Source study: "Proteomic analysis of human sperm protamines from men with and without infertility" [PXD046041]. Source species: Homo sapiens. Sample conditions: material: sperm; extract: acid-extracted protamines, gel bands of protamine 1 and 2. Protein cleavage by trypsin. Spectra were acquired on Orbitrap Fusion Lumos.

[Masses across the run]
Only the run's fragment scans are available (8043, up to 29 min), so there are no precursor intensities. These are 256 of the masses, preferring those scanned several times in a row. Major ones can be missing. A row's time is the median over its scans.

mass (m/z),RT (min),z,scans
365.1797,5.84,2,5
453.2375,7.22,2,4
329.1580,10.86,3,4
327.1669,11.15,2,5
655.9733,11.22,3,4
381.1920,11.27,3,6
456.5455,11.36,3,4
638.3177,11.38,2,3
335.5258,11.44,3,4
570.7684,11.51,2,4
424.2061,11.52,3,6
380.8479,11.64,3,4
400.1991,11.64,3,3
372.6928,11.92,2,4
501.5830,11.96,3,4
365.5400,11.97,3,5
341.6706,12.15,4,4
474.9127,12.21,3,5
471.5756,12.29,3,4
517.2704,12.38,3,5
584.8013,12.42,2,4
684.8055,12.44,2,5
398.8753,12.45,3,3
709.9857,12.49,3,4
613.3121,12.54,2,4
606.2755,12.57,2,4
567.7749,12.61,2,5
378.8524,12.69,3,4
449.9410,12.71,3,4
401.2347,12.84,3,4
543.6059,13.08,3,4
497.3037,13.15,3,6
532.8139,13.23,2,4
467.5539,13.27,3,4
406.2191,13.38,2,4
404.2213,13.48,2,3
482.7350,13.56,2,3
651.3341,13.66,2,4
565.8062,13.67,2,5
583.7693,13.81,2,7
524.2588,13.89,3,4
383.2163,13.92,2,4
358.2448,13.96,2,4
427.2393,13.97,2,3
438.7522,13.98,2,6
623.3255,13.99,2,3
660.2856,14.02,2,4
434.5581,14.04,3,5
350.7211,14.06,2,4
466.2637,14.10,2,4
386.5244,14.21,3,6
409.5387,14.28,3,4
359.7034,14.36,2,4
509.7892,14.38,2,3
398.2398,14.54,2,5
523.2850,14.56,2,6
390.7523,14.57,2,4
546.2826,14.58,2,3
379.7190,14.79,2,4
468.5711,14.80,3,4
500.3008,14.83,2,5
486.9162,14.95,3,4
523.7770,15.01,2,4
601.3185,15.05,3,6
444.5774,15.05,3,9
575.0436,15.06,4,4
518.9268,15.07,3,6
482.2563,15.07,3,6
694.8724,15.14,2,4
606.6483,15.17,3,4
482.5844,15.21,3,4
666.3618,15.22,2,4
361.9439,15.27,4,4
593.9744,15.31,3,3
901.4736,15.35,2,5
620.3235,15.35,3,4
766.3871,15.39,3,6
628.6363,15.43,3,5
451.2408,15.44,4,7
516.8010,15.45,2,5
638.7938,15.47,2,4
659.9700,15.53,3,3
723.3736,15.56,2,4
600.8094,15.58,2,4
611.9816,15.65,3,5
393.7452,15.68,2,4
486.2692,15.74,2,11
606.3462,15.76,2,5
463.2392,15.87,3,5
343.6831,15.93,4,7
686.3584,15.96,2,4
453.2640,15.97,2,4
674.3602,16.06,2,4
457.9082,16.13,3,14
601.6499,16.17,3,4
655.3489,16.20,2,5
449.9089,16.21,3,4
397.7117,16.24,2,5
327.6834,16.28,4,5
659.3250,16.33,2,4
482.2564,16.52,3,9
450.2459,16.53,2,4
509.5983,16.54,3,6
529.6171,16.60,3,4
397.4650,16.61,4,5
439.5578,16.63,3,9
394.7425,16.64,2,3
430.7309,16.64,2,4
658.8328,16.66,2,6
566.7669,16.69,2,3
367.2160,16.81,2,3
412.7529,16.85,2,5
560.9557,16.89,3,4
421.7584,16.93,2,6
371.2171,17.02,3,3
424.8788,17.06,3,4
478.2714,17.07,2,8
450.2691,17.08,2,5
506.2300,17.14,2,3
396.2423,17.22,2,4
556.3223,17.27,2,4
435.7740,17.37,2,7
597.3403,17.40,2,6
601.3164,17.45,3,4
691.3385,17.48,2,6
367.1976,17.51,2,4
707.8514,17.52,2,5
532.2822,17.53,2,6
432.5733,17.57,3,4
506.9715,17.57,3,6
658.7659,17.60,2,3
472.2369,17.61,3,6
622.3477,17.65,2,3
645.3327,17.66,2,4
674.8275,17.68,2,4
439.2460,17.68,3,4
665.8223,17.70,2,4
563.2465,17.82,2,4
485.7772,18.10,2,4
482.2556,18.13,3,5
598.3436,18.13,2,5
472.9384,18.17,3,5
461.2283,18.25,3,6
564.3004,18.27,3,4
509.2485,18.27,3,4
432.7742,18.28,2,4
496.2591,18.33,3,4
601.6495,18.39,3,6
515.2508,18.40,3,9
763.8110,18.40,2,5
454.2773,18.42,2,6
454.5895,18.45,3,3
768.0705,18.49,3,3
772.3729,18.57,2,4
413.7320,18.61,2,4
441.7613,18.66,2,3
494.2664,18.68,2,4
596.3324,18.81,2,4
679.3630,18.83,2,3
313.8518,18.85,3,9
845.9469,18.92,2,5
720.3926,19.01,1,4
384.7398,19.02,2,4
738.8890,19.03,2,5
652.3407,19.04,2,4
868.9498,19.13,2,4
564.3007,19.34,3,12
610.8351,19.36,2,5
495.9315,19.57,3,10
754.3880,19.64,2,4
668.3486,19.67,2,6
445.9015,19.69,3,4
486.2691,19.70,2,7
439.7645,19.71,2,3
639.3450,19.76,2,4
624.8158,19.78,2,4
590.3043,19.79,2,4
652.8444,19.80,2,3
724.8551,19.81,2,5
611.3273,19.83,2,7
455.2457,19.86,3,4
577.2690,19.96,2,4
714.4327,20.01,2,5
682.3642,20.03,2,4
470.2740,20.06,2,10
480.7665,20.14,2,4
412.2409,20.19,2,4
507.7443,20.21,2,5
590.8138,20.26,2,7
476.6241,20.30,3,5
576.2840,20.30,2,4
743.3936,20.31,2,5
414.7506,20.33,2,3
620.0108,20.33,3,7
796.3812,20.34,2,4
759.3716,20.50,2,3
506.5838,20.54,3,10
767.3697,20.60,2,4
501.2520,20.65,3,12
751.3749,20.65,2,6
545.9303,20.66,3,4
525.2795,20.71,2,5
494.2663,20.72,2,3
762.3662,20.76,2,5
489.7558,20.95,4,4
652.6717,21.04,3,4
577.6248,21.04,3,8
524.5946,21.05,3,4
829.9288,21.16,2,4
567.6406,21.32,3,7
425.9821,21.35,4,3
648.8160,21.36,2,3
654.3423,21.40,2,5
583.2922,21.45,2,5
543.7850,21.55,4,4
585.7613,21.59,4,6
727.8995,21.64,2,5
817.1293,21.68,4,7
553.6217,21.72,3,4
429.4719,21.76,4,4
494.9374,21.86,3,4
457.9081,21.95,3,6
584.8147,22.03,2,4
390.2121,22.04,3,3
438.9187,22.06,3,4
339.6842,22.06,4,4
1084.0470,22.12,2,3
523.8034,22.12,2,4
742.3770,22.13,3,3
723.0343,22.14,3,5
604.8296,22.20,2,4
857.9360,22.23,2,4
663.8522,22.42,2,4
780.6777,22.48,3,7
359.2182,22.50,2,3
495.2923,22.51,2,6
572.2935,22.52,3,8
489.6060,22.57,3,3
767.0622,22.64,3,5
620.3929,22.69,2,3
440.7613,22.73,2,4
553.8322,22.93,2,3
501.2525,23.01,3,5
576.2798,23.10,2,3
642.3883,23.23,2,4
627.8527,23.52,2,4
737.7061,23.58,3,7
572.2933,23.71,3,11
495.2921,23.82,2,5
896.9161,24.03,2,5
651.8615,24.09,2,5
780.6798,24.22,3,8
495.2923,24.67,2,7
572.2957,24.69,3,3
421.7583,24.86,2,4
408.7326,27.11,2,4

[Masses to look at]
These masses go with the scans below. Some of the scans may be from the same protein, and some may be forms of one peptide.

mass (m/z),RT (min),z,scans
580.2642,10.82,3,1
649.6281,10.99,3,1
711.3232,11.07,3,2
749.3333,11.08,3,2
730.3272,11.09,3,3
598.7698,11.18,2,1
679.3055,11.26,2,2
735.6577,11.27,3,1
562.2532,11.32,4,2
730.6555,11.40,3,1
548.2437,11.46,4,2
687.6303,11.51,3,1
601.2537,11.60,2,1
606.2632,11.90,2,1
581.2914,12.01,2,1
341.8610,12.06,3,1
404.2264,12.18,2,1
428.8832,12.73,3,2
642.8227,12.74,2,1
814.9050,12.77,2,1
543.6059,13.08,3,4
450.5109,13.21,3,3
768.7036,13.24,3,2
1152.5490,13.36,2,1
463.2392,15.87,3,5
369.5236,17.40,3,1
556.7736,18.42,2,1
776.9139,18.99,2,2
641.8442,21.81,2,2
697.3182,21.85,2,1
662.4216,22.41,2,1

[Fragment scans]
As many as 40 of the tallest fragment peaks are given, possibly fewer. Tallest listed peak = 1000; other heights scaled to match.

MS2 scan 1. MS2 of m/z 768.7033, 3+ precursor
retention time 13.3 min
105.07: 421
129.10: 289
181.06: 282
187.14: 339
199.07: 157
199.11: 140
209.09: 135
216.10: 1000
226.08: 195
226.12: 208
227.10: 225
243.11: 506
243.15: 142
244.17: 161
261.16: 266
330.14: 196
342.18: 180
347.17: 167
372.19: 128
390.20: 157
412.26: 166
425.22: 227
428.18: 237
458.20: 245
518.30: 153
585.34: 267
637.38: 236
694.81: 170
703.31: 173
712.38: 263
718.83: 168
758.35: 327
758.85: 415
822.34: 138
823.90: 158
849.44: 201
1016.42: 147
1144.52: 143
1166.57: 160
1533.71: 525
Likeliest peptide: SQNQVTIPSQDQEHGHKENK (0.99)
From: Semenogelin-2 (SEMG2, Q02383)
Fragment matches:
- b2+, 216.10
- y13+, 1533.71
- int. QN, 243.11
- y13-NH3++, 758.85
- y13-H2O++, 758.35
- y1-H2O+, 129.10
- y2+, 261.16
- y6+, 712.38
- b4+, 458.20
- int. PSQD, 428.18
- y7+, 849.44
- b3+, 330.14
- int. NQV, 342.18
- y12++, 718.83
- y14++, 823.90
- b2-NH3+, 199.07
- y3+, 390.20
- y4+, 518.30
- y2-H2O+, 243.15
- y3-H2O+, 372.19

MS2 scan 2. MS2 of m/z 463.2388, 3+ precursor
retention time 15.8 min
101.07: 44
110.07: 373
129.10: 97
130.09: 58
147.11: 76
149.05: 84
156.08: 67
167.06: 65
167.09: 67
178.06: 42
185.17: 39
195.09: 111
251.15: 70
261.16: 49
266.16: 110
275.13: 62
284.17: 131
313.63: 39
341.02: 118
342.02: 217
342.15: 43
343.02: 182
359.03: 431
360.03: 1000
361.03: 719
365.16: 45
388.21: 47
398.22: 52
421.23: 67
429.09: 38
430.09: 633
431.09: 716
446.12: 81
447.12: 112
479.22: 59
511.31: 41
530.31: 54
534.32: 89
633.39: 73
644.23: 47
Likeliest peptide: unidentified

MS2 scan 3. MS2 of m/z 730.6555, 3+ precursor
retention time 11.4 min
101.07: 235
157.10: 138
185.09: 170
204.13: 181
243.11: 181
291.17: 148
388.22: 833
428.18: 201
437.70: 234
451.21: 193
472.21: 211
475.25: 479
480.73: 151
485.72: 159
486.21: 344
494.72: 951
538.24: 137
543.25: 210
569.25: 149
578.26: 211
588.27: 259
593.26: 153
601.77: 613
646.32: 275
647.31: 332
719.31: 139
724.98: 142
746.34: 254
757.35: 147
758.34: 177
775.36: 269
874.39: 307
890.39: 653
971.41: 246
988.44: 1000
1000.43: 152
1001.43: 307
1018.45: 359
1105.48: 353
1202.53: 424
Likeliest peptide: GGQAHHGTQNPSQDQGN(+0.98)SPSGK (0.90); alternatively GGQAHHGTQNPSQDQ(+0.98)GNSPSGK (0.10)
From: Semenogelin-2 (SEMG2, Q02383)
Fragment matches for the leading candidate:
- b10+, 988.44
- b10++, 494.72
- y4+, 388.22
- y9+, 890.39
- y12++, 601.77
- y5+, 475.25
- y12+, 1202.53
- y10+, 1018.45
- y11+, 1105.48
- b10-NH3++, 486.21
- y7+, 647.31
- y10-NH3+, 1001.43
- b9+, 874.39
- y8+, 775.36
- b6+, 588.27
- b8+, 746.34
- b10-NH3+, 971.41
- Q immonium, 101.07
- b9++, 437.70
- b12-NH3++, 578.26
- b11++, 543.25
- int. PSQD, 428.18
- b5+, 451.21
- y2+, 204.13
- b3+, 243.11
- y8-NH3+, 758.34
- int. PS, 185.09
- b10-H2O++, 485.72
- y12-NH3++, 593.26
- y10-H2O+, 1000.43
- y3+, 291.17
- y8-H2O+, 757.35
- prec-NH3+++, 724.98
- int. PS-CO, 157.10

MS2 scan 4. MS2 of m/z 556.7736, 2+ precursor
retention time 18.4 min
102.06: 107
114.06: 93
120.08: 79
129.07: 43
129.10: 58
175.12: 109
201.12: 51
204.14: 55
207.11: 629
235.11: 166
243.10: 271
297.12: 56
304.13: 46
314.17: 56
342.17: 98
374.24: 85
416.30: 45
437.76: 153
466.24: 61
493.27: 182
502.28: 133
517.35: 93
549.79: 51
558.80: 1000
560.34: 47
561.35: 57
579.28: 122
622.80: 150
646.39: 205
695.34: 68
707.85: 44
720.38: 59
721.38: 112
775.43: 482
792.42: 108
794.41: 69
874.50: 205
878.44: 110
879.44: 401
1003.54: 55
Likeliest peptide: SFSAC(+57.02)SVGLGK (0.99)
Fragment matches:
- a2+, 207.11
- b2+, 235.11
- y9+, 878.44
- y4+, 374.24
- F immonium, 120.08
- y7+, 720.38
- y1-H2O+, 129.10
- y2+, 204.14
- y6+, 560.34
- b3-H2O+, 304.13

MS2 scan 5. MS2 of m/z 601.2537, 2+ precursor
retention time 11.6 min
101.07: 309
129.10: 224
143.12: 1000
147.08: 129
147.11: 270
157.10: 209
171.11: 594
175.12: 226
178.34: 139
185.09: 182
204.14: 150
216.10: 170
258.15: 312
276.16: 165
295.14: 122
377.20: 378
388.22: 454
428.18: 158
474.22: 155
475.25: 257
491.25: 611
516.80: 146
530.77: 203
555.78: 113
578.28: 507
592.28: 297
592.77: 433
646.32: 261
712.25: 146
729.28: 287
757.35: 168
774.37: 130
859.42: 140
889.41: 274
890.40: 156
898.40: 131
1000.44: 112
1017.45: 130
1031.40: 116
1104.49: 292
Likeliest peptide: GLSSQC(+47.98)SNTEK (0.90)
From: Semenogelin-2 (SEMG2, Q02383)
Fragment matches:
- a2+, 143.12
- y4+, 491.25
- b2+, 171.11
- y5+, 578.28
- y3+, 377.20
- b3+, 258.15
- Q immonium, 101.07
- y6+, 729.28
- y1+, 147.11
- y1-H2O+, 129.10
- int. SQ, 216.10
- y2+, 276.16
- y4-NH3+, 474.22
- y6-NH3+, 712.25
- y9+, 1031.40

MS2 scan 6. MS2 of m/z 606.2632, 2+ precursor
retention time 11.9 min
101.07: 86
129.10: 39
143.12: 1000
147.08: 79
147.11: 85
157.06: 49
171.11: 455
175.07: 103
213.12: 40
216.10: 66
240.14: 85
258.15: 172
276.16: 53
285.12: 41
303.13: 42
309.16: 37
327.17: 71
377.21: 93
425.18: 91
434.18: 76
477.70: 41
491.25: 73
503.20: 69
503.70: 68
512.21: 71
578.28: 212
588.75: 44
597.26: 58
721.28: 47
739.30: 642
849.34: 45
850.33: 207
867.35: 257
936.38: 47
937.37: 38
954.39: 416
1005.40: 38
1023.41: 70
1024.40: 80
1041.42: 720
Compared with scan 5, this peptide measures about 10.02 Da heavier. Recurring here: scan 5's b2+, b3+, y1+, y2+ and y3+. Moved by the same mass: that scan's y6+ to 739.30, y9+ to 1041.42.
Likeliest peptide: GLSSQC(+57.02)SN(+0.98)TEK (0.80); alternatively GLSSQ(+0.98)C(+57.02)SNTEK (0.10)
From: Semenogelin-2 (SEMG2, Q02383)
Fragment matches for the leading candidate:
- a2+, 143.12
- y9+, 1041.42
- y6+, 739.30
- b2+, 171.11
- y8+, 954.39
- y7+, 867.35
- y7-NH3+, 850.33
- b3+, 258.15
- int. SS, 175.07
- y3+, 377.21
- y7-H2O++, 425.18
- Q immonium, 101.07
- y1+, 147.11
- b3-H2O+, 240.14
- y9-NH3+, 1024.40
- int. SS-CO, 147.08
- y7++, 434.18
- b4-H2O+, 327.17
- y9-H2O++, 512.21
- y9-H2O+, 1023.41
- int. SQ, 216.10
- prec-H2O++, 597.26
- y2+, 276.16
- int. SS-H2O, 157.06
- y6-H2O+, 721.28
- b9+, 936.38
- y7-H2O+, 849.34
- int. SSQ, 303.13
- int. SSQ-H2O, 285.12
- y8++, 477.70
- y1-H2O+, 129.10
- y8-NH3+, 937.37

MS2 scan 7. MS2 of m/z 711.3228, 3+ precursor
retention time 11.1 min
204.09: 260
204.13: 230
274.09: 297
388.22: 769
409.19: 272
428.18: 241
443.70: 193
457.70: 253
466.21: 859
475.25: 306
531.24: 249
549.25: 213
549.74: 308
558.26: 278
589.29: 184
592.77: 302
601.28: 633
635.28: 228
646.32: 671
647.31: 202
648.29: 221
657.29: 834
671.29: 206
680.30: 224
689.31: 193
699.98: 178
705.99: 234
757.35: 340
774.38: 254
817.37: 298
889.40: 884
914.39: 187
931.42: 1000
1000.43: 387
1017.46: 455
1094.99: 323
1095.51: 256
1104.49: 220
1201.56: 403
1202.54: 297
Against scan 3, the neutral mass is about 58.00 Da lighter. Recurring here: that scan's y2+, y4+ and y5+.
Likeliest peptide: GQAHHGTQNPSQDQGNSPSGK (0.99)
From: Semenogelin-2 (SEMG2, Q02383)
Fragment matches:
- b9+, 931.42
- y9+, 889.40
- b9++, 466.21
- y4+, 388.22
- y7+, 646.32
- y12++, 601.28
- y10+, 1017.46
- y10-NH3+, 1000.43
- y8-NH3+, 757.35
- b11-NH3++, 549.74
- y5+, 475.25
- y12-NH3++, 592.77
- b8+, 817.37
- b11++, 558.26
- b8++, 409.19
- y8+, 774.38
- b9-NH3++, 457.70
- b5+, 531.24
- int. PSQD, 428.18
- y2+, 204.13
- y11+, 1104.49
- b11-H2O++, 549.25
- b7+, 689.31
- b9-NH3+, 914.39
- y6+, 589.29

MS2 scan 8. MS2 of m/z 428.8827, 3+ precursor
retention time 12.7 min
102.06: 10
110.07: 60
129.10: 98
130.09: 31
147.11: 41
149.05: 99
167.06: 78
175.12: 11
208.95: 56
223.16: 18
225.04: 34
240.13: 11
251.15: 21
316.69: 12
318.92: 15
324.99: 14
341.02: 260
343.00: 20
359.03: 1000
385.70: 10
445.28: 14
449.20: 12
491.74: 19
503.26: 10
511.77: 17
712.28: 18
Likeliest peptide: HLN(+0.98)C(+57.02)GEKGIQK (0.80); alternatively another sequence or form (0.20)
From: Semenogelin-2 (SEMG2, Q02383), if the peptide is right
Fragment matches:
- y1-H2O+, 129.10
- H immonium, 110.07
- y1+, 147.11
- y1-NH3+, 130.09
- b2+, 251.15
- a2+, 223.16
- b6+, 712.28
- y4+, 445.28
- b8++, 449.20
- E immonium, 102.06

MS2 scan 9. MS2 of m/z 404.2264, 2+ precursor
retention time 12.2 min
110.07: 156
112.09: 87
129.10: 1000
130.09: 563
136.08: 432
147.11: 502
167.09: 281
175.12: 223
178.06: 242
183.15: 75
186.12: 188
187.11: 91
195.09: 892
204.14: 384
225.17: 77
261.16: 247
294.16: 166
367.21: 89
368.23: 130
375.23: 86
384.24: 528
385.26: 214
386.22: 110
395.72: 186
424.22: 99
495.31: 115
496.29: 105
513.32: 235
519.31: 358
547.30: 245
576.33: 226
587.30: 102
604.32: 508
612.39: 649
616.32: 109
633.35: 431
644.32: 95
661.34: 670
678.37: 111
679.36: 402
Likeliest peptide: RLNYGGK (0.98)
From: Semenogelin-2 (SEMG2, Q02383)
Fragment matches:
- y1-H2O+, 129.10
- b6+, 661.34
- y1-NH3+, 130.09
- b3+, 384.24
- b5+, 604.32
- y1+, 147.11
- Y immonium, 136.08
- a6+, 633.35
- y2+, 204.14
- a4+, 519.31
- y3+, 261.16
- b4+, 547.30
- a5+, 576.33
- y2-H2O+, 186.12
- prec-NH3++, 395.72
- b5-NH3+, 587.30
- y4+, 424.22
- b6-NH3+, 644.32
- y2-NH3+, 187.11
- b3-NH3+, 367.21
- R-NH3 immonium, 112.09

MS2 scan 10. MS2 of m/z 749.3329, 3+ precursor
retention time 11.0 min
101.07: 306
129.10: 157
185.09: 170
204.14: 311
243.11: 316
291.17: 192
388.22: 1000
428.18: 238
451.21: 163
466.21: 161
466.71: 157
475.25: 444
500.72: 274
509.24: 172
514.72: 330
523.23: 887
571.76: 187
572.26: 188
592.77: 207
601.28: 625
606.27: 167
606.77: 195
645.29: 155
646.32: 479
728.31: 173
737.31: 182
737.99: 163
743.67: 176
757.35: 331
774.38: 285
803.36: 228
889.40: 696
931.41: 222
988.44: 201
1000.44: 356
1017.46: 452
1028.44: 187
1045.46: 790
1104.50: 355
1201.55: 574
Relative to scan 3, the neutral mass is about 56.03 Da heavier. Shared peaks include that scan's b3+, b5+, y2+, y3+, y4+ and y5+.
Likeliest peptide: GGQAHH(+57.02)GTQNPSQDQGNSPSGK (0.60); alternatively GGQAH(+57.02)HGTQNPSQDQGNSPSGK (0.15); alternatively another sequence or form (0.25)
From: Semenogelin-2 (SEMG2, Q02383), if the peptide is right
Fragment matches for the leading candidate:
- y4+, 388.22
- b10++, 523.23
- b10+, 1045.46
- y9+, 889.40
- y12++, 601.28
- y12+, 1201.55
- y7+, 646.32
- y10+, 1017.46
- y5+, 475.25
- y10-NH3+, 1000.44
- y11+, 1104.50
- y8-NH3+, 757.35
- b10-NH3++, 514.72
- b3+, 243.11
- y2+, 204.14
- Q immonium, 101.07
- y8+, 774.38
- y10-NH3++, 500.72
- int. PSQD, 428.18
- b8+, 803.36
- b9+, 931.41
- y12-NH3++, 592.77
- b12-NH3++, 606.77
- y3+, 291.17
- y6-NH3+, 572.26
- b11++, 571.76
- b10-NH3+, 1028.44
- prec-NH3+++, 743.67
- b14-NH3++, 728.31
- y10++, 509.24
- int. PS, 185.09
- b12-H2O++, 606.27
- b5+, 451.21
- b9++, 466.21
- y1-H2O+, 129.10
- b6+, 645.29

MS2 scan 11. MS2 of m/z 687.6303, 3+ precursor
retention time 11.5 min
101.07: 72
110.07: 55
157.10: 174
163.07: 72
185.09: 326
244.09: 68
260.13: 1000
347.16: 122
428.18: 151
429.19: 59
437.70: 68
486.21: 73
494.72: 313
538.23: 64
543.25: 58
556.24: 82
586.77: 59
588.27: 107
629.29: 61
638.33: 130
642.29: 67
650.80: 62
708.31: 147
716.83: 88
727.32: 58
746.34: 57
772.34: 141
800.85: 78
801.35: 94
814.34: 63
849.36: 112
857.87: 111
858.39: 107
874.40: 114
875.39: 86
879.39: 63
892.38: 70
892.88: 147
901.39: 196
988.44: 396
Compared with scan 3, this peptide measures about 129.08 Da lighter. Recurring here: scan 3's b6+, b8+, b9+, b9++, b10+, b10++ and b11++.
Likeliest peptide: GGQAHHGTQNPSQDQGNSPSG (0.99)
From: Semenogelin-2 (SEMG2, Q02383)
Fragment matches:
- y3+, 260.13
- b10+, 988.44
- int. PS, 185.09
- b10++, 494.72
- b18++, 901.39
- int. PS-CO, 157.10
- int. PSQD, 428.18
- b18-NH3++, 892.88
- b14++, 708.31
- b15++, 772.34
- y4+, 347.16
- b9+, 874.40
- b17-NH3++, 849.36
- b17++, 857.87
- b6+, 588.27
- b16++ 13C, 801.35
- b16++, 800.85
- b10-NH3++, 486.21
- y2+, 163.07
- Q immonium, 101.07
- b18-H2O++, 892.38
- int. QD, 244.09
- b9++, 437.70
- b13-NH3++, 642.29
- b13++, 650.80
- b9-NH3++, 429.19
- b12++, 586.77
- b11++, 543.25
- b8+, 746.34
- H immonium, 110.07

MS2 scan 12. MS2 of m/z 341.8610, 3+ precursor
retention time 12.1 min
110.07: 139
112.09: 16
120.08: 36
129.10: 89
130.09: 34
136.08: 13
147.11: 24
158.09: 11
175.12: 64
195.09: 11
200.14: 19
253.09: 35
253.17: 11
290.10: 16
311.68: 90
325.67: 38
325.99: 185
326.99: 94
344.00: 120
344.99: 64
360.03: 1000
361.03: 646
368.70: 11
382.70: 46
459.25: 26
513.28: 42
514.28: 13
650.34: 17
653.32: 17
Likeliest peptide: IREGGHNIK (0.90)
From: Serine protease inhibitor Kazal-type 2 (SPINK2, P20155)
Fragment matches:
- H immonium, 110.07
- y1-H2O+, 129.10
- b7++, 382.70
- b5+, 513.28
- b6++, 325.67
- y1-NH3+, 130.09
- y1+, 147.11
- b6+, 650.34
- R-NH3 immonium, 112.09
- y7-H2O++, 368.70
- b2-NH3+, 253.17

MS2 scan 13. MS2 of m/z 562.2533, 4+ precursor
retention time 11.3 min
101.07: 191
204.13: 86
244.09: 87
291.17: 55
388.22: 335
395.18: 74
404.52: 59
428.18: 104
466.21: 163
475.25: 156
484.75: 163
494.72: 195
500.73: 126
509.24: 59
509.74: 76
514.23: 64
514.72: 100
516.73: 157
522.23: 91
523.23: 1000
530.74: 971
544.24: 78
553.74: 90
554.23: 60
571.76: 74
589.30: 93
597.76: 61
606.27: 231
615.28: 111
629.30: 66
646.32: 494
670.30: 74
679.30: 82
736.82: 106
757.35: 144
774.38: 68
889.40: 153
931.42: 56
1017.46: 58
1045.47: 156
Likeliest peptide: GGQAHH(+57.02)GTQNPSQDQGNSPSGK (0.35); alternatively GGQAH(+57.02)HGTQNPSQDQGNSPSGK (0.35); alternatively another sequence or form (0.30)
From: Semenogelin-2 (SEMG2, Q02383), if the peptide is right
Fragment matches for the leading candidate:
- b10++, 523.23
- y7+, 646.32
- y4+, 388.22
- b12-H2O++, 606.27
- Q immonium, 101.07
- b9++, 466.21
- b10+, 1045.47
- y5+, 475.25
- y9+, 889.40
- y8-NH3+, 757.35
- y10-NH3++, 500.73
- b12++, 615.28
- b14++, 736.82
- int. PSQD, 428.18
- b10-NH3++, 514.72
- y6+, 589.30
- int. QD, 244.09
- y2+, 204.13
- b13++, 679.30
- y11-NH3++, 544.24
- b13-H2O++, 670.30
- b11++, 571.76
- y8+, 774.38
- y7-NH3+, 629.30
- b10-H2O++, 514.23
- y10++, 509.24
- y10+, 1017.46
- b9+, 931.42
- y3+, 291.17

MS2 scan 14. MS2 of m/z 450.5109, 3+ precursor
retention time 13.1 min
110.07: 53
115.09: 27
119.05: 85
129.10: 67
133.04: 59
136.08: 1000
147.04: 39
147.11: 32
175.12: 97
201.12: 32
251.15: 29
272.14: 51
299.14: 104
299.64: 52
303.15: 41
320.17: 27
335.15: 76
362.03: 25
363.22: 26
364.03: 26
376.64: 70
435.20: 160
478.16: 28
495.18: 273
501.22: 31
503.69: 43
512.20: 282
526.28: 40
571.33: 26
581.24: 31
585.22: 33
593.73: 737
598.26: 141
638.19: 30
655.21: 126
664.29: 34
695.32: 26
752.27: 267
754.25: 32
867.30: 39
Likeliest peptide: YYRDPC(+57.02)C(+57.02)C(+57.02)R (0.99)
Fragment matches:
- Y immonium, 136.08
- y8++, 593.73
- y7++, 512.20
- y3+, 495.18
- y5+, 752.27
- int. YRD, 435.20
- b4+, 598.26
- y4+, 655.21
- a2+, 299.14
- y1+, 175.12
- y2+, 335.15
- y5++, 376.64
- C(cam) immonium, 133.04
- b4++, 299.64
- int. RD, 272.14
- y7-NH3++, 503.69
- y6+, 867.30
- y8-NH3++, 585.22
- b4-NH3+, 581.24
- y4-NH3+, 638.19
- y3-NH3+, 478.16
- int. YR, 320.17
- b5+, 695.32

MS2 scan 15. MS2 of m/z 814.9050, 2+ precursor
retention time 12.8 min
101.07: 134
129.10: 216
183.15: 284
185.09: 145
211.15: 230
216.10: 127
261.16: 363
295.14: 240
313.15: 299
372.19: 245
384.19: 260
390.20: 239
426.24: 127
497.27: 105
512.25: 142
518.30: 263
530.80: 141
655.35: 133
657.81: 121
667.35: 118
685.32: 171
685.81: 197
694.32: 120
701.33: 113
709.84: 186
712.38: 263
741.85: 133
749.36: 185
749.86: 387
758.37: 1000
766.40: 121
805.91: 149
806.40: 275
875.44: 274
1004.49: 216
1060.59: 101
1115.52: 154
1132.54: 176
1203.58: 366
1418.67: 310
Likeliest peptide: IPSQAQEYGHKENK (0.99)
From: Semenogelin-2 (SEMG2, Q02383)
Fragment matches:
- y13++, 758.37
- y13-NH3++, 749.86
- y10+, 1203.58
- y2+, 261.16
- y12+, 1418.67
- int. PSQ, 313.15
- a2+, 183.15
- prec-NH3++, 806.40
- y7+, 875.44
- y4+, 518.30
- y6+, 712.38
- int. PSQA, 384.19
- y3-H2O+, 372.19
- int. PSQ-H2O, 295.14
- y3+, 390.20
- b2+, 211.15
- y8+, 1004.49
- y1-H2O+, 129.10
- y12++, 709.84
- y13-H2O++, 749.36
- y9+, 1132.54
- y9-NH3+, 1115.52
- prec-H2O++, 805.91
- int. PS, 185.09
- int. PSQAQ, 512.25
- Q immonium, 101.07
- y5+, 655.35
- b13++, 741.85
- b4+, 426.24
- int. SQ, 216.10
- y11-NH3++, 657.81
- y12-NH3++, 701.33
- b5+, 497.27

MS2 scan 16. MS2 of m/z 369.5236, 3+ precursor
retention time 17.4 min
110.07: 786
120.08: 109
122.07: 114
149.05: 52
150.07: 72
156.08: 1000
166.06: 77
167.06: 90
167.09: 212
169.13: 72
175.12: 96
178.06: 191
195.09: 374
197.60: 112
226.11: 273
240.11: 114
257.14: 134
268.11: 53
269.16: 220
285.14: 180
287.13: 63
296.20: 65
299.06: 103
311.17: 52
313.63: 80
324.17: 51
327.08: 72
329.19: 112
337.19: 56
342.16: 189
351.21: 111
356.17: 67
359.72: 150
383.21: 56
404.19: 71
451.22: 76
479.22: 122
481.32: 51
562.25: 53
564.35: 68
Likeliest peptide: GHFHM(+15.99)IVIH (0.99)
From: Semenogelin-2 (SEMG2, Q02383)
Fragment matches:
- y1+, 156.08
- H immonium, 110.07
- b2+, 195.09
- y2+, 269.16
- a2+, 167.09
- b3+, 342.16
- int. HF, 285.14
- int. HF-CO, 257.14
- b4+, 479.22
- b4++, 240.11
- y6-CH4SO++, 351.21
- F immonium, 120.08
- b5++, 313.63
- a4+, 451.22
- y5-CH4SO+, 564.35
- y6++, 383.21
- b5-CH4SO+, 562.25
- y4+, 481.32

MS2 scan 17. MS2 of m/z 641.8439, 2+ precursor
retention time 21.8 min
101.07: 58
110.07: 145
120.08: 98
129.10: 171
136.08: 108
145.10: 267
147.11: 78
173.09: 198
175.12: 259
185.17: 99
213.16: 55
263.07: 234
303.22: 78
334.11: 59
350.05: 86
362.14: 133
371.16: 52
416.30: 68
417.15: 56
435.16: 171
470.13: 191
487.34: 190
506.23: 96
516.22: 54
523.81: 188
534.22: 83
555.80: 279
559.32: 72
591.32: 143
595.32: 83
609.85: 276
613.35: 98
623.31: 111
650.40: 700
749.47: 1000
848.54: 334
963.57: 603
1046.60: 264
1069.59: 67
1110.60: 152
Likeliest peptide: TAM(+15.99)DVVYALKR (0.99)
From: Histone H4 (H4C1, P62805)
Fragment matches:
- y6+, 749.47
- y5+, 650.40
- y8+, 963.57
- y7+, 848.54
- y9++, 555.80
- prec-CH4SO++, 609.85
- a2+, 145.10
- y9-CH4SO+, 1046.60
- y1+, 175.12
- int. M(+15.99)D, 263.07
- b2+, 173.09
- y4+, 487.34
- y9-CH4SO++, 523.81
- b4+, 435.16
- y9+, 1110.60
- y10++, 591.32
- int. M(+15.99)DV, 362.14
- Y immonium, 136.08
- a5+, 506.23
- b5+, 534.22
- y2+, 303.22
- y10-CH4SO++, 559.32
- y3+, 416.30
- int. AM(+15.99)D, 334.11
- b4-H2O+, 417.15
- b5-H2O+, 516.22
- b4-CH4SO+, 371.16

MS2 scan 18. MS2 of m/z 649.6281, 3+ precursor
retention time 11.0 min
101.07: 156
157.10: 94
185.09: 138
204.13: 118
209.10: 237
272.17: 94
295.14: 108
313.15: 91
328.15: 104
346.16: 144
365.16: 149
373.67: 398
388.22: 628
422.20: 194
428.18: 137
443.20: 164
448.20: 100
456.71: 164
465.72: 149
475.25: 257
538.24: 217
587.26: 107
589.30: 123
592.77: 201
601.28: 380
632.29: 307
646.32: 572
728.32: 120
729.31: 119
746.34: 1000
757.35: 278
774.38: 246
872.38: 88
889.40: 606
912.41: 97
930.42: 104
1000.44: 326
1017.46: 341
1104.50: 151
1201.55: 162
Against scan 7, this peptide measures about 185.08 Da lighter. The peaks in common include that scan's y5+, y6+, y7+, y8+, y9+, y10+, y11+ and y12++. Moved by the same mass, divided by the ion's charge: scan 7's b5+ to 346.16 (b3+ here), b8+ to 632.29 (b6+ here), b9+ to 746.34 (b7+ here), b9++ to 373.67 (b7++ here), b11++ to 465.72 (b9++ here).
Likeliest peptide: AHHGTQNPSQDQGNSPSGK (0.99)
From: Semenogelin-2 (SEMG2, Q02383)
Fragment matches:
- b7+, 746.34
- y4+, 388.22
- y9+, 889.40
- y7+, 646.32
- b7++, 373.67
- y12++, 601.28
- y10+, 1017.46
- y10-NH3+, 1000.44
- b6+, 632.29
- y8-NH3+, 757.35
- y5+, 475.25
- y8+, 774.38
- b2+, 209.10
- y12-NH3++, 592.77
- b8++, 422.20
- b9-H2O++, 456.71
- y12+, 1201.55
- Q immonium, 101.07
- y11+, 1104.50
- b7-NH3++, 365.16
- b9++, 465.72
- b3+, 346.16
- int. PS, 185.09
- int. PSQD, 428.18
- y6+, 589.30
- b7-H2O+, 728.32
- b7-NH3+, 729.31
- y2+, 204.13
- int. PSQ-H2O, 295.14
- b11++, 587.26
- b9+, 930.42
- b3-H2O+, 328.15
- b9-H2O+, 912.41
- int. PS-CO, 157.10
- int. PSQ, 313.15
- b17++, 872.38

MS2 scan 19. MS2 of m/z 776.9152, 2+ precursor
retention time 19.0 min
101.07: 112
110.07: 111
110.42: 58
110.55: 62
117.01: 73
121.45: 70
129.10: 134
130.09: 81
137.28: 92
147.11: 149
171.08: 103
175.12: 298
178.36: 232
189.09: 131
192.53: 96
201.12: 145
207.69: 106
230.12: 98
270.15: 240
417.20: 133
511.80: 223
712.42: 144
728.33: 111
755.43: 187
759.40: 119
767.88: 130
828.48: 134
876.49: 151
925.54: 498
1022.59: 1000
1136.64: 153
Likeliest peptide: TSVENPPPETQILK (0.90)
From: Fibrous sheath-interacting protein 2 (FSIP2, Q5CZC0)
Fragment matches:
- y9+, 1022.59
- y8+, 925.54
- b3-H2O+, 270.15
- y9++, 511.80
- y10+, 1136.64
- y1+, 147.11
- y1-H2O+, 129.10
- y7+, 828.48
- b4+, 417.20
- b2+, 189.09
- Q immonium, 101.07
- b2-H2O+, 171.08
- y1-NH3+, 130.09

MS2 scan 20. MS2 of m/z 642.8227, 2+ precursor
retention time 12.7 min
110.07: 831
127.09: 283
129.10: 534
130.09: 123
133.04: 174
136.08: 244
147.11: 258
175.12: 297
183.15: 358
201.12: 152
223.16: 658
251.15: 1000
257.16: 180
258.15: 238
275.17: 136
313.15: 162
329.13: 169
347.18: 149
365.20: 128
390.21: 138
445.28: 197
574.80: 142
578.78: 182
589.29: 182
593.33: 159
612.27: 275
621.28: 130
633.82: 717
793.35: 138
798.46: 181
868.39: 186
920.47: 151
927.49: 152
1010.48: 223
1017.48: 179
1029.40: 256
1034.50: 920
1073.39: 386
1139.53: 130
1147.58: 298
Likeliest peptide: no peptide assigned

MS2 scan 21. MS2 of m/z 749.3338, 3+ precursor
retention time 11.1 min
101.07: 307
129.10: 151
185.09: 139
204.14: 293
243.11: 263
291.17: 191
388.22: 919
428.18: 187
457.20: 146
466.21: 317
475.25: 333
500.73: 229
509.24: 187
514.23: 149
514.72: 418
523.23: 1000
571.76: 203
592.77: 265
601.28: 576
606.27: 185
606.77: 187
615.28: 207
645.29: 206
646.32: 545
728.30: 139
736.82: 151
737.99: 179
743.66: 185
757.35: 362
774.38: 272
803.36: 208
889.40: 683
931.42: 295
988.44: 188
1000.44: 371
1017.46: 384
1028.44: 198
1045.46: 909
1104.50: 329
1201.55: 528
Likeliest peptide: GGQAHH(+57.02)GTQNPSQDQGNSPSGK (0.35); alternatively GGQAH(+57.02)HGTQNPSQDQGNSPSGK (0.35); alternatively another sequence or form (0.30)
From: Semenogelin-2 (SEMG2, Q02383), if the peptide is right
Fragment matches for the leading candidate:
- b10++, 523.23
- y4+, 388.22
- b10+, 1045.46
- y9+, 889.40
- y12++, 601.28
- y7+, 646.32
- y12+, 1201.55
- b10-NH3++, 514.72
- y10+, 1017.46
- y10-NH3+, 1000.44
- y8-NH3+, 757.35
- y5+, 475.25
- y11+, 1104.50
- b9++, 466.21
- Q immonium, 101.07
- b9+, 931.42
- y2+, 204.14
- y8+, 774.38
- y12-NH3++, 592.77
- b3+, 243.11
- y10-NH3++, 500.73
- b8+, 803.36
- b12++, 615.28
- b6+, 645.29
- b11++, 571.76
- b10-NH3+, 1028.44
- y3+, 291.17
- int. PSQD, 428.18
- b12-NH3++, 606.77
- y10++, 509.24
- prec-NH3+++, 743.66
- b12-H2O++, 606.27
- y1-H2O+, 129.10
- b14++, 736.82
- b10-H2O++, 514.23
- int. PS, 185.09
- b14-NH3++, 728.30

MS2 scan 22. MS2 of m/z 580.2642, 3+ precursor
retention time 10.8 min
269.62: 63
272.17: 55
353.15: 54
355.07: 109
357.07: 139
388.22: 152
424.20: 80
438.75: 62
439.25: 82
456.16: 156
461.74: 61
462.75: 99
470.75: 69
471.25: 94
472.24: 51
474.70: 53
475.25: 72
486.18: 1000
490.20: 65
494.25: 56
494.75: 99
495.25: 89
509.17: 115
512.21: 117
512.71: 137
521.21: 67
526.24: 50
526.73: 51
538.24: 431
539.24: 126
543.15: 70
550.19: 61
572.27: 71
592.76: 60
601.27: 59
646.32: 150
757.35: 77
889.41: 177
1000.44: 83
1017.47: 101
Compared with scan 18, this peptide measures about 208.09 Da lighter. Shared peaks include that scan's y4+, y5+, y7+, y9+, y10+ and y12++. Shifted by that mass, divided by the ion's charge: scan 18's b6+ to 424.20 (b4+ here), b7+ to 538.24 (b5+ here), b7++ to 269.62 (b5++ here).
Likeliest peptide: HGTQNPSQDQGNSPSGK (0.90)
From: Semenogelin-2 (SEMG2, Q02383)
Fragment matches:
- b5+, 538.24
- y9+, 889.41
- y4+, 388.22
- y7+, 646.32
- y10+, 1017.47
- y10-NH3+, 1000.44
- b4+, 424.20
- y8-NH3+, 757.35
- y5+, 475.25
- y6-NH3+, 572.27
- b5++, 269.62
- y12++, 601.27
- b7-NH3++, 353.15

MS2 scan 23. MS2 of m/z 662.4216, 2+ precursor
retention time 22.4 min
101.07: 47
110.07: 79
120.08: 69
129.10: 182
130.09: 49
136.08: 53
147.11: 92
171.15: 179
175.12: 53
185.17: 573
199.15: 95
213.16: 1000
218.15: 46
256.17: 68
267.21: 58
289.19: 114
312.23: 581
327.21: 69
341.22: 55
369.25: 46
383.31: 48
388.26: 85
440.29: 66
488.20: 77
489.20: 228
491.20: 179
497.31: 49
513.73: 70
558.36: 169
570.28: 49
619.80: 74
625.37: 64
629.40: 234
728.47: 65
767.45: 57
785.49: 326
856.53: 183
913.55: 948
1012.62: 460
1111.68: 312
Likeliest peptide: VIVVGAGVAGLVAAK (0.99)
From: L-amino-acid oxidase (IL4I1, Q96RQ9)
Fragment matches:
- b2+, 213.16
- y11+, 913.55
- b3+, 312.23
- a2+, 185.17
- y12+, 1012.62
- y9+, 785.49
- y13+, 1111.68
- y7+, 629.40
- y10+, 856.53
- y1-H2O+, 129.10
- int. VV-CO, 171.15
- y6+, 558.36
- y3+, 289.19
- int. VV, 199.15
- y1+, 147.11
- y4+, 388.26
- int. VVGA, 327.21
- int. VVG, 256.17
- y8+, 728.47
- int. VAGL, 341.22
- y1-NH3+, 130.09
- int. IVVG, 369.25
- y2+, 218.15

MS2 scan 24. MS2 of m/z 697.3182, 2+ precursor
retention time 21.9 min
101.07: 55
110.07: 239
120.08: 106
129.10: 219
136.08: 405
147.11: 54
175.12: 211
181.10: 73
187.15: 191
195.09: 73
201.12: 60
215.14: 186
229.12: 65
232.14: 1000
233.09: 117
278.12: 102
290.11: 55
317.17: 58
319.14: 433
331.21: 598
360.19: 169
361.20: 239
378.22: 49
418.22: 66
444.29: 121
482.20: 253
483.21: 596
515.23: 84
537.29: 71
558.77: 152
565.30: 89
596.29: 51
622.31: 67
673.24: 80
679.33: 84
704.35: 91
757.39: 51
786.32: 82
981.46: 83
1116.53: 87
Likeliest peptide: YNPTWHC(+47.98)IVGR (0.85); alternatively another sequence or form (0.15)
From: Dynein light chain 1, cytoplasmic (DYNLL1, P63167) (or a close relative)
Fragment matches:
- y2+, 232.14
- y3+, 331.21
- Y immonium, 136.08
- H immonium, 110.07
- y1+, 175.12
- y9++, 558.77
- y4+, 444.29
- b2+, 278.12
- y9+, 1116.53
- int. PTWHC(+47.98), 673.24

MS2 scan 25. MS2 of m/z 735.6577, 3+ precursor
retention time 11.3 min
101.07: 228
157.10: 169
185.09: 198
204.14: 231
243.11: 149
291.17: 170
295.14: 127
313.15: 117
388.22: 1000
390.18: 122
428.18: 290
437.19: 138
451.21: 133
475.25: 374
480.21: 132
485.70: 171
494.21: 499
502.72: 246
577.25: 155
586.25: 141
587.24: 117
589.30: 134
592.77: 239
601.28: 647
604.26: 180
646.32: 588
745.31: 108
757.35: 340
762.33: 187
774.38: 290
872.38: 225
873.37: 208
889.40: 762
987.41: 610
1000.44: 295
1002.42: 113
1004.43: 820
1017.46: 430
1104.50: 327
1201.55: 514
Relative to scan 3, the neutral mass is about 15.01 Da heavier. Shared peaks include scan 3's b3+, b5+, y2+, y3+, y4+ and y5+.
Likeliest peptide: GGQAHH(+15.99)GTQNPSQDQGNSPSGK (0.75); alternatively GGQAH(+15.99)HGTQNPSQDQGNSPSGK (0.10)
From: Semenogelin-2 (SEMG2, Q02383)
Fragment matches for the leading candidate:
- y4+, 388.22
- b10+, 1004.43
- y9+, 889.40
- y12++, 601.28
- b10-NH3+, 987.41
- y7+, 646.32
- y12+, 1201.55
- b10-NH3++, 494.21
- y10+, 1017.46
- y5+, 475.25
- y8-NH3+, 757.35
- y11+, 1104.50
- y10-NH3+, 1000.44
- y8+, 774.38
- int. PSQD, 428.18
- b10++, 502.72
- y12-NH3++, 592.77
- y2+, 204.14
- Q immonium, 101.07
- b9-H2O+, 872.38
- b9-NH3+, 873.37
- int. PS, 185.09
- b8+, 762.33
- b6+, 604.26
- y3+, 291.17
- int. PS-CO, 157.10
- b3+, 243.11
- b6-H2O+, 586.25
- b9-NH3++, 437.19
- y6+, 589.30
- b5+, 451.21
- int. PSQ-H2O, 295.14
- b6-NH3+, 587.24
- int. PSQ, 313.15
- b8-NH3+, 745.31

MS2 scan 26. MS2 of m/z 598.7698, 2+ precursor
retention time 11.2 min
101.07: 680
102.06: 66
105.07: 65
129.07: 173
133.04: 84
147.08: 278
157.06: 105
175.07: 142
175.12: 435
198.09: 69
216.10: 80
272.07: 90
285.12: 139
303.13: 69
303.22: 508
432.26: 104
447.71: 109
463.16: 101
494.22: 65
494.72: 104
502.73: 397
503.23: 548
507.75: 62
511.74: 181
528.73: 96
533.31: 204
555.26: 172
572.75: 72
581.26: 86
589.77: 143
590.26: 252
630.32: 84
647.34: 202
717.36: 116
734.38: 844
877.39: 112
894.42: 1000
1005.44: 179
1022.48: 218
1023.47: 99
Likeliest peptide: SSQC(+57.02)SNTEKR (0.99)
From: Semenogelin-2 (SEMG2, Q02383)
Fragment matches:
- y7+, 894.42
- y6+, 734.38
- Q immonium, 101.07
- y8-NH3++, 503.23
- y2+, 303.22
- y1+, 175.12
- y8-H2O++, 502.73
- a2+, 147.08
- prec-NH3++, 590.26
- y8+, 1022.48
- y4+, 533.31
- y5+, 647.34
- y8++, 511.74
- y8-NH3+, 1005.44
- y9++, 555.26
- prec-H2O++, 589.77
- b2+, 175.07
- b3-H2O+, 285.12
- y6-NH3+, 717.36
- y7-NH3+, 877.39
- y7++, 447.71
- b2-H2O+, 157.06
- y3+, 432.26
- b4+, 463.16
- C(cam) immonium, 133.04
- y5-NH3+, 630.32
- int. SQ, 216.10
- int. SQ-H2O, 198.09
- b3+, 303.13
- E immonium, 102.06

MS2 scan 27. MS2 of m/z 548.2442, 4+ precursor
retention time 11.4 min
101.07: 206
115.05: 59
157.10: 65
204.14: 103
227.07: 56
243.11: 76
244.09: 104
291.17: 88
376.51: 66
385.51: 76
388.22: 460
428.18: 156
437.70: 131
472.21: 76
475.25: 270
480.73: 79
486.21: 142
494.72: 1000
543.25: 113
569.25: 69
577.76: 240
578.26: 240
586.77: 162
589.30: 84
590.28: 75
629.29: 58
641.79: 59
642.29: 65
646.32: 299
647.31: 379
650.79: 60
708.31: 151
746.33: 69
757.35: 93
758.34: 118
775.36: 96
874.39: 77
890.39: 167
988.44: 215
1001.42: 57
Same neutral mass as scan 3, in a different charge state and at about the same time. The peaks in common include that scan's b11++, y2+, y3+, y4+, y5+, y7+, y8+ and y9+.
Likeliest peptide: GGQAHHGTQNPSQDQGN(+0.98)SPSGK (0.85); alternatively GGQAHHGTQNPSQDQ(+0.98)GNSPSGK (0.15)
From: Semenogelin-2 (SEMG2, Q02383)
Fragment matches for the leading candidate:
- b10++, 494.72
- y4+, 388.22
- y7+, 647.31
- y5+, 475.25
- b12-NH3++, 578.26
- b12-H2O++, 577.76
- b10+, 988.44
- Q immonium, 101.07
- y9+, 890.39
- b12++, 586.77
- int. PSQD, 428.18
- b14++, 708.31
- b10-NH3++, 486.21
- b9++, 437.70
- y8-NH3+, 758.34
- b11++, 543.25
- int. QD, 244.09
- y2+, 204.14
- y8+, 775.36
- y8-H2O+, 757.35
- y3+, 291.17
- b9+, 874.39
- b3+, 243.11
- y6+, 590.28
- b8+, 746.33
- b13-NH3++, 642.29
- b13++, 650.79
- b13-H2O++, 641.79
- b2+, 115.05
- y7-H2O+, 629.29
- y10-NH3+, 1001.42

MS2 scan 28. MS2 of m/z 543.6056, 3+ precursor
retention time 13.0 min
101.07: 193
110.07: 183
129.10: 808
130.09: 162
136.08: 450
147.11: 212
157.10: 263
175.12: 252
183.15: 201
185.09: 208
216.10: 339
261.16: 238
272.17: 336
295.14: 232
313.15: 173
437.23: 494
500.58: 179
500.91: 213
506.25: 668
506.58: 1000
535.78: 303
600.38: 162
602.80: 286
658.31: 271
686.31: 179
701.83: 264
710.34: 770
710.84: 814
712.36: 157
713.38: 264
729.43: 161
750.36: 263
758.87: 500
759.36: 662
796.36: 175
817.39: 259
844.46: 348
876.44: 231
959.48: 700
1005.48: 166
Likeliest peptide: IPSQAQEYGHKENK (0.60); alternatively another sequence or form (0.40)
From: Semenogelin-2 (SEMG2, Q02383), if the peptide is right
Fragment matches:
- y1-H2O+, 129.10
- Y immonium, 136.08
- y2+, 261.16
- y1+, 147.11
- a2+, 183.15
- Q immonium, 101.07
- H immonium, 110.07
- y1-NH3+, 130.09
- y6+, 712.36

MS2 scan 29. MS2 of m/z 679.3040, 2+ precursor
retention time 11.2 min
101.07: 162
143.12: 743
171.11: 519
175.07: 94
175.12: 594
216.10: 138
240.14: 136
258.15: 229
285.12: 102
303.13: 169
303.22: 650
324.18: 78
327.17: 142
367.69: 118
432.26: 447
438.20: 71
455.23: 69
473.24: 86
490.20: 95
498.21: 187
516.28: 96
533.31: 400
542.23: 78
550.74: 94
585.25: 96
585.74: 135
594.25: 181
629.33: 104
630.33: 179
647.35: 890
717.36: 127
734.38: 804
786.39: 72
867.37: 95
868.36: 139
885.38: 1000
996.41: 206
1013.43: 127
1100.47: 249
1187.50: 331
Against scan 5, the neutral mass is about 156.10 Da heavier. The peaks in common include scan 5's b2+ and b3+. Shifted by that mass: that scan's y1+ to 303.22 (y2+ here), y2+ to 432.26 (y3+ here), y3+ to 533.31 (y4+ here), y4+ to 647.35 (y5+ here), y5+ to 734.38 (y6+ here).
Likeliest peptide: GLSSQC(+47.98)SNTEKR (0.90)
From: Semenogelin-2 (SEMG2, Q02383)
Fragment matches:
- y7+, 885.38
- y5+, 647.35
- y6+, 734.38
- a2+, 143.12
- y2+, 303.22
- y1+, 175.12
- b2+, 171.11
- y3+, 432.26
- y4+, 533.31
- y10+, 1187.50
- y9+, 1100.47
- b3+, 258.15
- y8-NH3+, 996.41
- y8-H2O++, 498.21
- y10++, 594.25
- y5-NH3+, 630.33
- int. SSQ, 303.13
- Q immonium, 101.07
- b4-H2O+, 327.17
- y7-NH3+, 868.36
- int. SQ, 216.10
- b3-H2O+, 240.14
- y10-NH3++, 585.74
- y8+, 1013.43
- y6-NH3+, 717.36
- y6++, 367.69
- int. SSQ-H2O, 285.12
- y10-H2O++, 585.25
- y4-NH3+, 516.28
- y7-H2O+, 867.37
- y9++, 550.74
- int. SS, 175.07
- b5+, 473.24
- b5-H2O+, 455.23

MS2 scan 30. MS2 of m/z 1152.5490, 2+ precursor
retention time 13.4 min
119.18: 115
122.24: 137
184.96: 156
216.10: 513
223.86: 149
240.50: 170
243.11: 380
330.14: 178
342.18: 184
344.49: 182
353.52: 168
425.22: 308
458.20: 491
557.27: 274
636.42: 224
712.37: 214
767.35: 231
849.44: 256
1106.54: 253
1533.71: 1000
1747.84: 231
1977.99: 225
The same neutral mass as scan 1, in a different charge state and at about the same time. Shared peaks include that scan's b2+, b3+, b4+, y6+, y7+ and y13+.
Likeliest peptide: SQNQVTIPSQDQEHGHKENK (0.90)
From: Semenogelin-2 (SEMG2, Q02383)
Fragment matches:
- y13+, 1533.71
- b2+, 216.10
- b4+, 458.20
- b5+, 557.27
- y7+, 849.44
- y9+, 1106.54
- y13++, 767.35
- y15+, 1747.84
- y6+, 712.37
- int. NQV, 342.18
- b3+, 330.14

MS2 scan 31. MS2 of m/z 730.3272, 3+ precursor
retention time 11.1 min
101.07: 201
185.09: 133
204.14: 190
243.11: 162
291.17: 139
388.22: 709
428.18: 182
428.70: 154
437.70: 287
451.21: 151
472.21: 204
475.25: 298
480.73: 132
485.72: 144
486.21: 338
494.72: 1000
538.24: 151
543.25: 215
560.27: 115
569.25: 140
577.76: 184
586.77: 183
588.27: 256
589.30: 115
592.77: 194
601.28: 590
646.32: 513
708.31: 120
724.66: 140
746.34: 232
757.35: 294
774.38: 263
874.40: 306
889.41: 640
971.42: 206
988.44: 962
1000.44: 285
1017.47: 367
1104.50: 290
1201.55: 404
Compared with scan 3, the neutral mass is about 0.98 Da lighter. Shared peaks include that scan's b9++, b10+, b10++, b11++, y2+, y3+, y4+ and y5+. Shifted by that mass: scan 3's y7+ to 646.32, y8+ to 774.38, y9+ to 889.41, y10+ to 1017.47, y11+ to 1104.50.
Likeliest peptide: GGQAHHGTQNPSQDQGNSPSGK (0.99)
From: Semenogelin-2 (SEMG2, Q02383)
Fragment matches:
- b10++, 494.72
- b10+, 988.44
- y4+, 388.22
- y9+, 889.41
- y12++, 601.28
- y7+, 646.32
- y12+, 1201.55
- y10+, 1017.47
- b10-NH3++, 486.21
- b9+, 874.40
- y5+, 475.25
- y8-NH3+, 757.35
- y11+, 1104.50
- b9++, 437.70
- y10-NH3+, 1000.44
- y8+, 774.38
- b6+, 588.27
- b8+, 746.34
- b11++, 543.25
- b10-NH3+, 971.42
- Q immonium, 101.07
- y12-NH3++, 592.77
- y2+, 204.14
- b12-H2O++, 577.76
- b12++, 586.77
- int. PSQD, 428.18
- b3+, 243.11
- b9-H2O++, 428.70
- b5+, 451.21
- b10-H2O++, 485.72
- prec-NH3+++, 724.66
- y3+, 291.17
- int. PS, 185.09
- b14++, 708.31
- y6+, 589.30
- a6+, 560.27

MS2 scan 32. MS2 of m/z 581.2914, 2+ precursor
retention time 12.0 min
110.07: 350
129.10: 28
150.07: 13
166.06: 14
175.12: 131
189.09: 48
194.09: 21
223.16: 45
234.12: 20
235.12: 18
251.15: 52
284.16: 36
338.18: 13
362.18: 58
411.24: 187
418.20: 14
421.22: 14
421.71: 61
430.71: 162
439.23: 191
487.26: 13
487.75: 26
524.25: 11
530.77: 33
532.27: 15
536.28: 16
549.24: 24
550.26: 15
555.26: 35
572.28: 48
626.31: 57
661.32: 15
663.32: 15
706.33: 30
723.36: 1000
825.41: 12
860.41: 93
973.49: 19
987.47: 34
Likeliest peptide: TSLHPAHQDR (0.99)
From: Semenogelin-2 (SEMG2, Q02383)
Fragment matches:
- y6+, 723.36
- H immonium, 110.07
- b4+, 439.23
- a4+, 411.24
- y7++, 430.71
- y1+, 175.12
- y7+, 860.41
- y7-H2O++, 421.71
- y6++, 362.18
- y5+, 626.31
- int. LH, 251.15
- b2+, 189.09
- prec-H2O++, 572.28
- int. LH-CO, 223.16
- b3-H2O+, 284.16
- y4+, 555.26
- b9+, 987.47
- y9++, 530.77
- y6-NH3+, 706.33
- int. PAHQD, 549.24
- y8+, 973.49
- int. HP, 235.12
- y3+, 418.20
- b4-H2O+, 421.22
- int. SLH, 338.18
- y8++, 487.26

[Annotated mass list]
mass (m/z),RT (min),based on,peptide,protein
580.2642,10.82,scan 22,HGTQNPSQDQGNSPSGK,SEMG2
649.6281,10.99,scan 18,AHHGTQNPSQDQGNSPSGK,SEMG2
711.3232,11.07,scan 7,GQAHHGTQNPSQDQGNSPSGK,SEMG2
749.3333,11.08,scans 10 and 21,GGQAHH(+57.02)GTQNPSQDQGNSPSGK (uncertain),"SEMG2, if the peptide is right"
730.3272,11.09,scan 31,GGQAHHGTQNPSQDQGNSPSGK,SEMG2
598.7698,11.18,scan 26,SSQC(+57.02)SNTEKR,SEMG2
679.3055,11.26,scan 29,GLSSQC(+47.98)SNTEKR,SEMG2
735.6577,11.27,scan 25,GGQAHH(+15.99)GTQNPSQDQGNSPSGK (site uncertain),SEMG2
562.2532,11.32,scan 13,GGQAHH(+57.02)GTQNPSQDQGNSPSGK (only a guess),"SEMG2, if the peptide is right"
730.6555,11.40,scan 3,GGQAHHGTQNPSQDQGN(+0.98)SPSGK (site uncertain),SEMG2
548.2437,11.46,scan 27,GGQAHHGTQNPSQDQGN(+0.98)SPSGK (site uncertain),SEMG2
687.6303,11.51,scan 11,GGQAHHGTQNPSQDQGNSPSG,SEMG2
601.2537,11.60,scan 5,GLSSQC(+47.98)SNTEK,SEMG2
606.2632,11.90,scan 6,GLSSQC(+57.02)SN(+0.98)TEK (site uncertain),SEMG2
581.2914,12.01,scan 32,TSLHPAHQDR,SEMG2
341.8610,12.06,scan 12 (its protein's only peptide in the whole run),IREGGHNIK,SPINK2 (rests on one peptide)
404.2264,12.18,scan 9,RLNYGGK,SEMG2
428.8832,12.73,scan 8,HLN(+0.98)C(+57.02)GEKGIQK (uncertain),"SEMG2, if the peptide is right"
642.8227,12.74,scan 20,not assigned,-
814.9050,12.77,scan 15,IPSQAQEYGHKENK,SEMG2
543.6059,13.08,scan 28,IPSQAQEYGHKENK (uncertain),"SEMG2, if the peptide is right"
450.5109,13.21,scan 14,YYRDPC(+57.02)C(+57.02)C(+57.02)R,-
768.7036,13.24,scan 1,SQNQVTIPSQDQEHGHKENK,SEMG2
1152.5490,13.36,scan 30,SQNQVTIPSQDQEHGHKENK,SEMG2
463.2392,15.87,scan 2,not assigned,-
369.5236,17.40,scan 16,GHFHM(+15.99)IVIH,SEMG2
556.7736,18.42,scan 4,SFSAC(+57.02)SVGLGK,-
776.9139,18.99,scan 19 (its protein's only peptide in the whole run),TSVENPPPETQILK,FSIP2 (rests on one peptide)
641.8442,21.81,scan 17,TAM(+15.99)DVVYALKR,H4C1
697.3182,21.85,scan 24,YNPTWHC(+47.98)IVGR,DYNLL1 (or a close relative)
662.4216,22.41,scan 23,VIVVGAGVAGLVAAK,IL4I1

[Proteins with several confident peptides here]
- Scans 1, 3, 5, 6, 7, 9, 11, 15, 16, 18, 22, 25, 26, 27, 29, 30, 31 and 32: 13 peptides of Semenogelin-2 (SEMG2, Q02383). These scans cover residues 121-129, 132-165, 236-245, 392-405, 446-465 and 477-483 of its 582 residues. Scans 8, 10, 13, 21 and 28 may belong here too.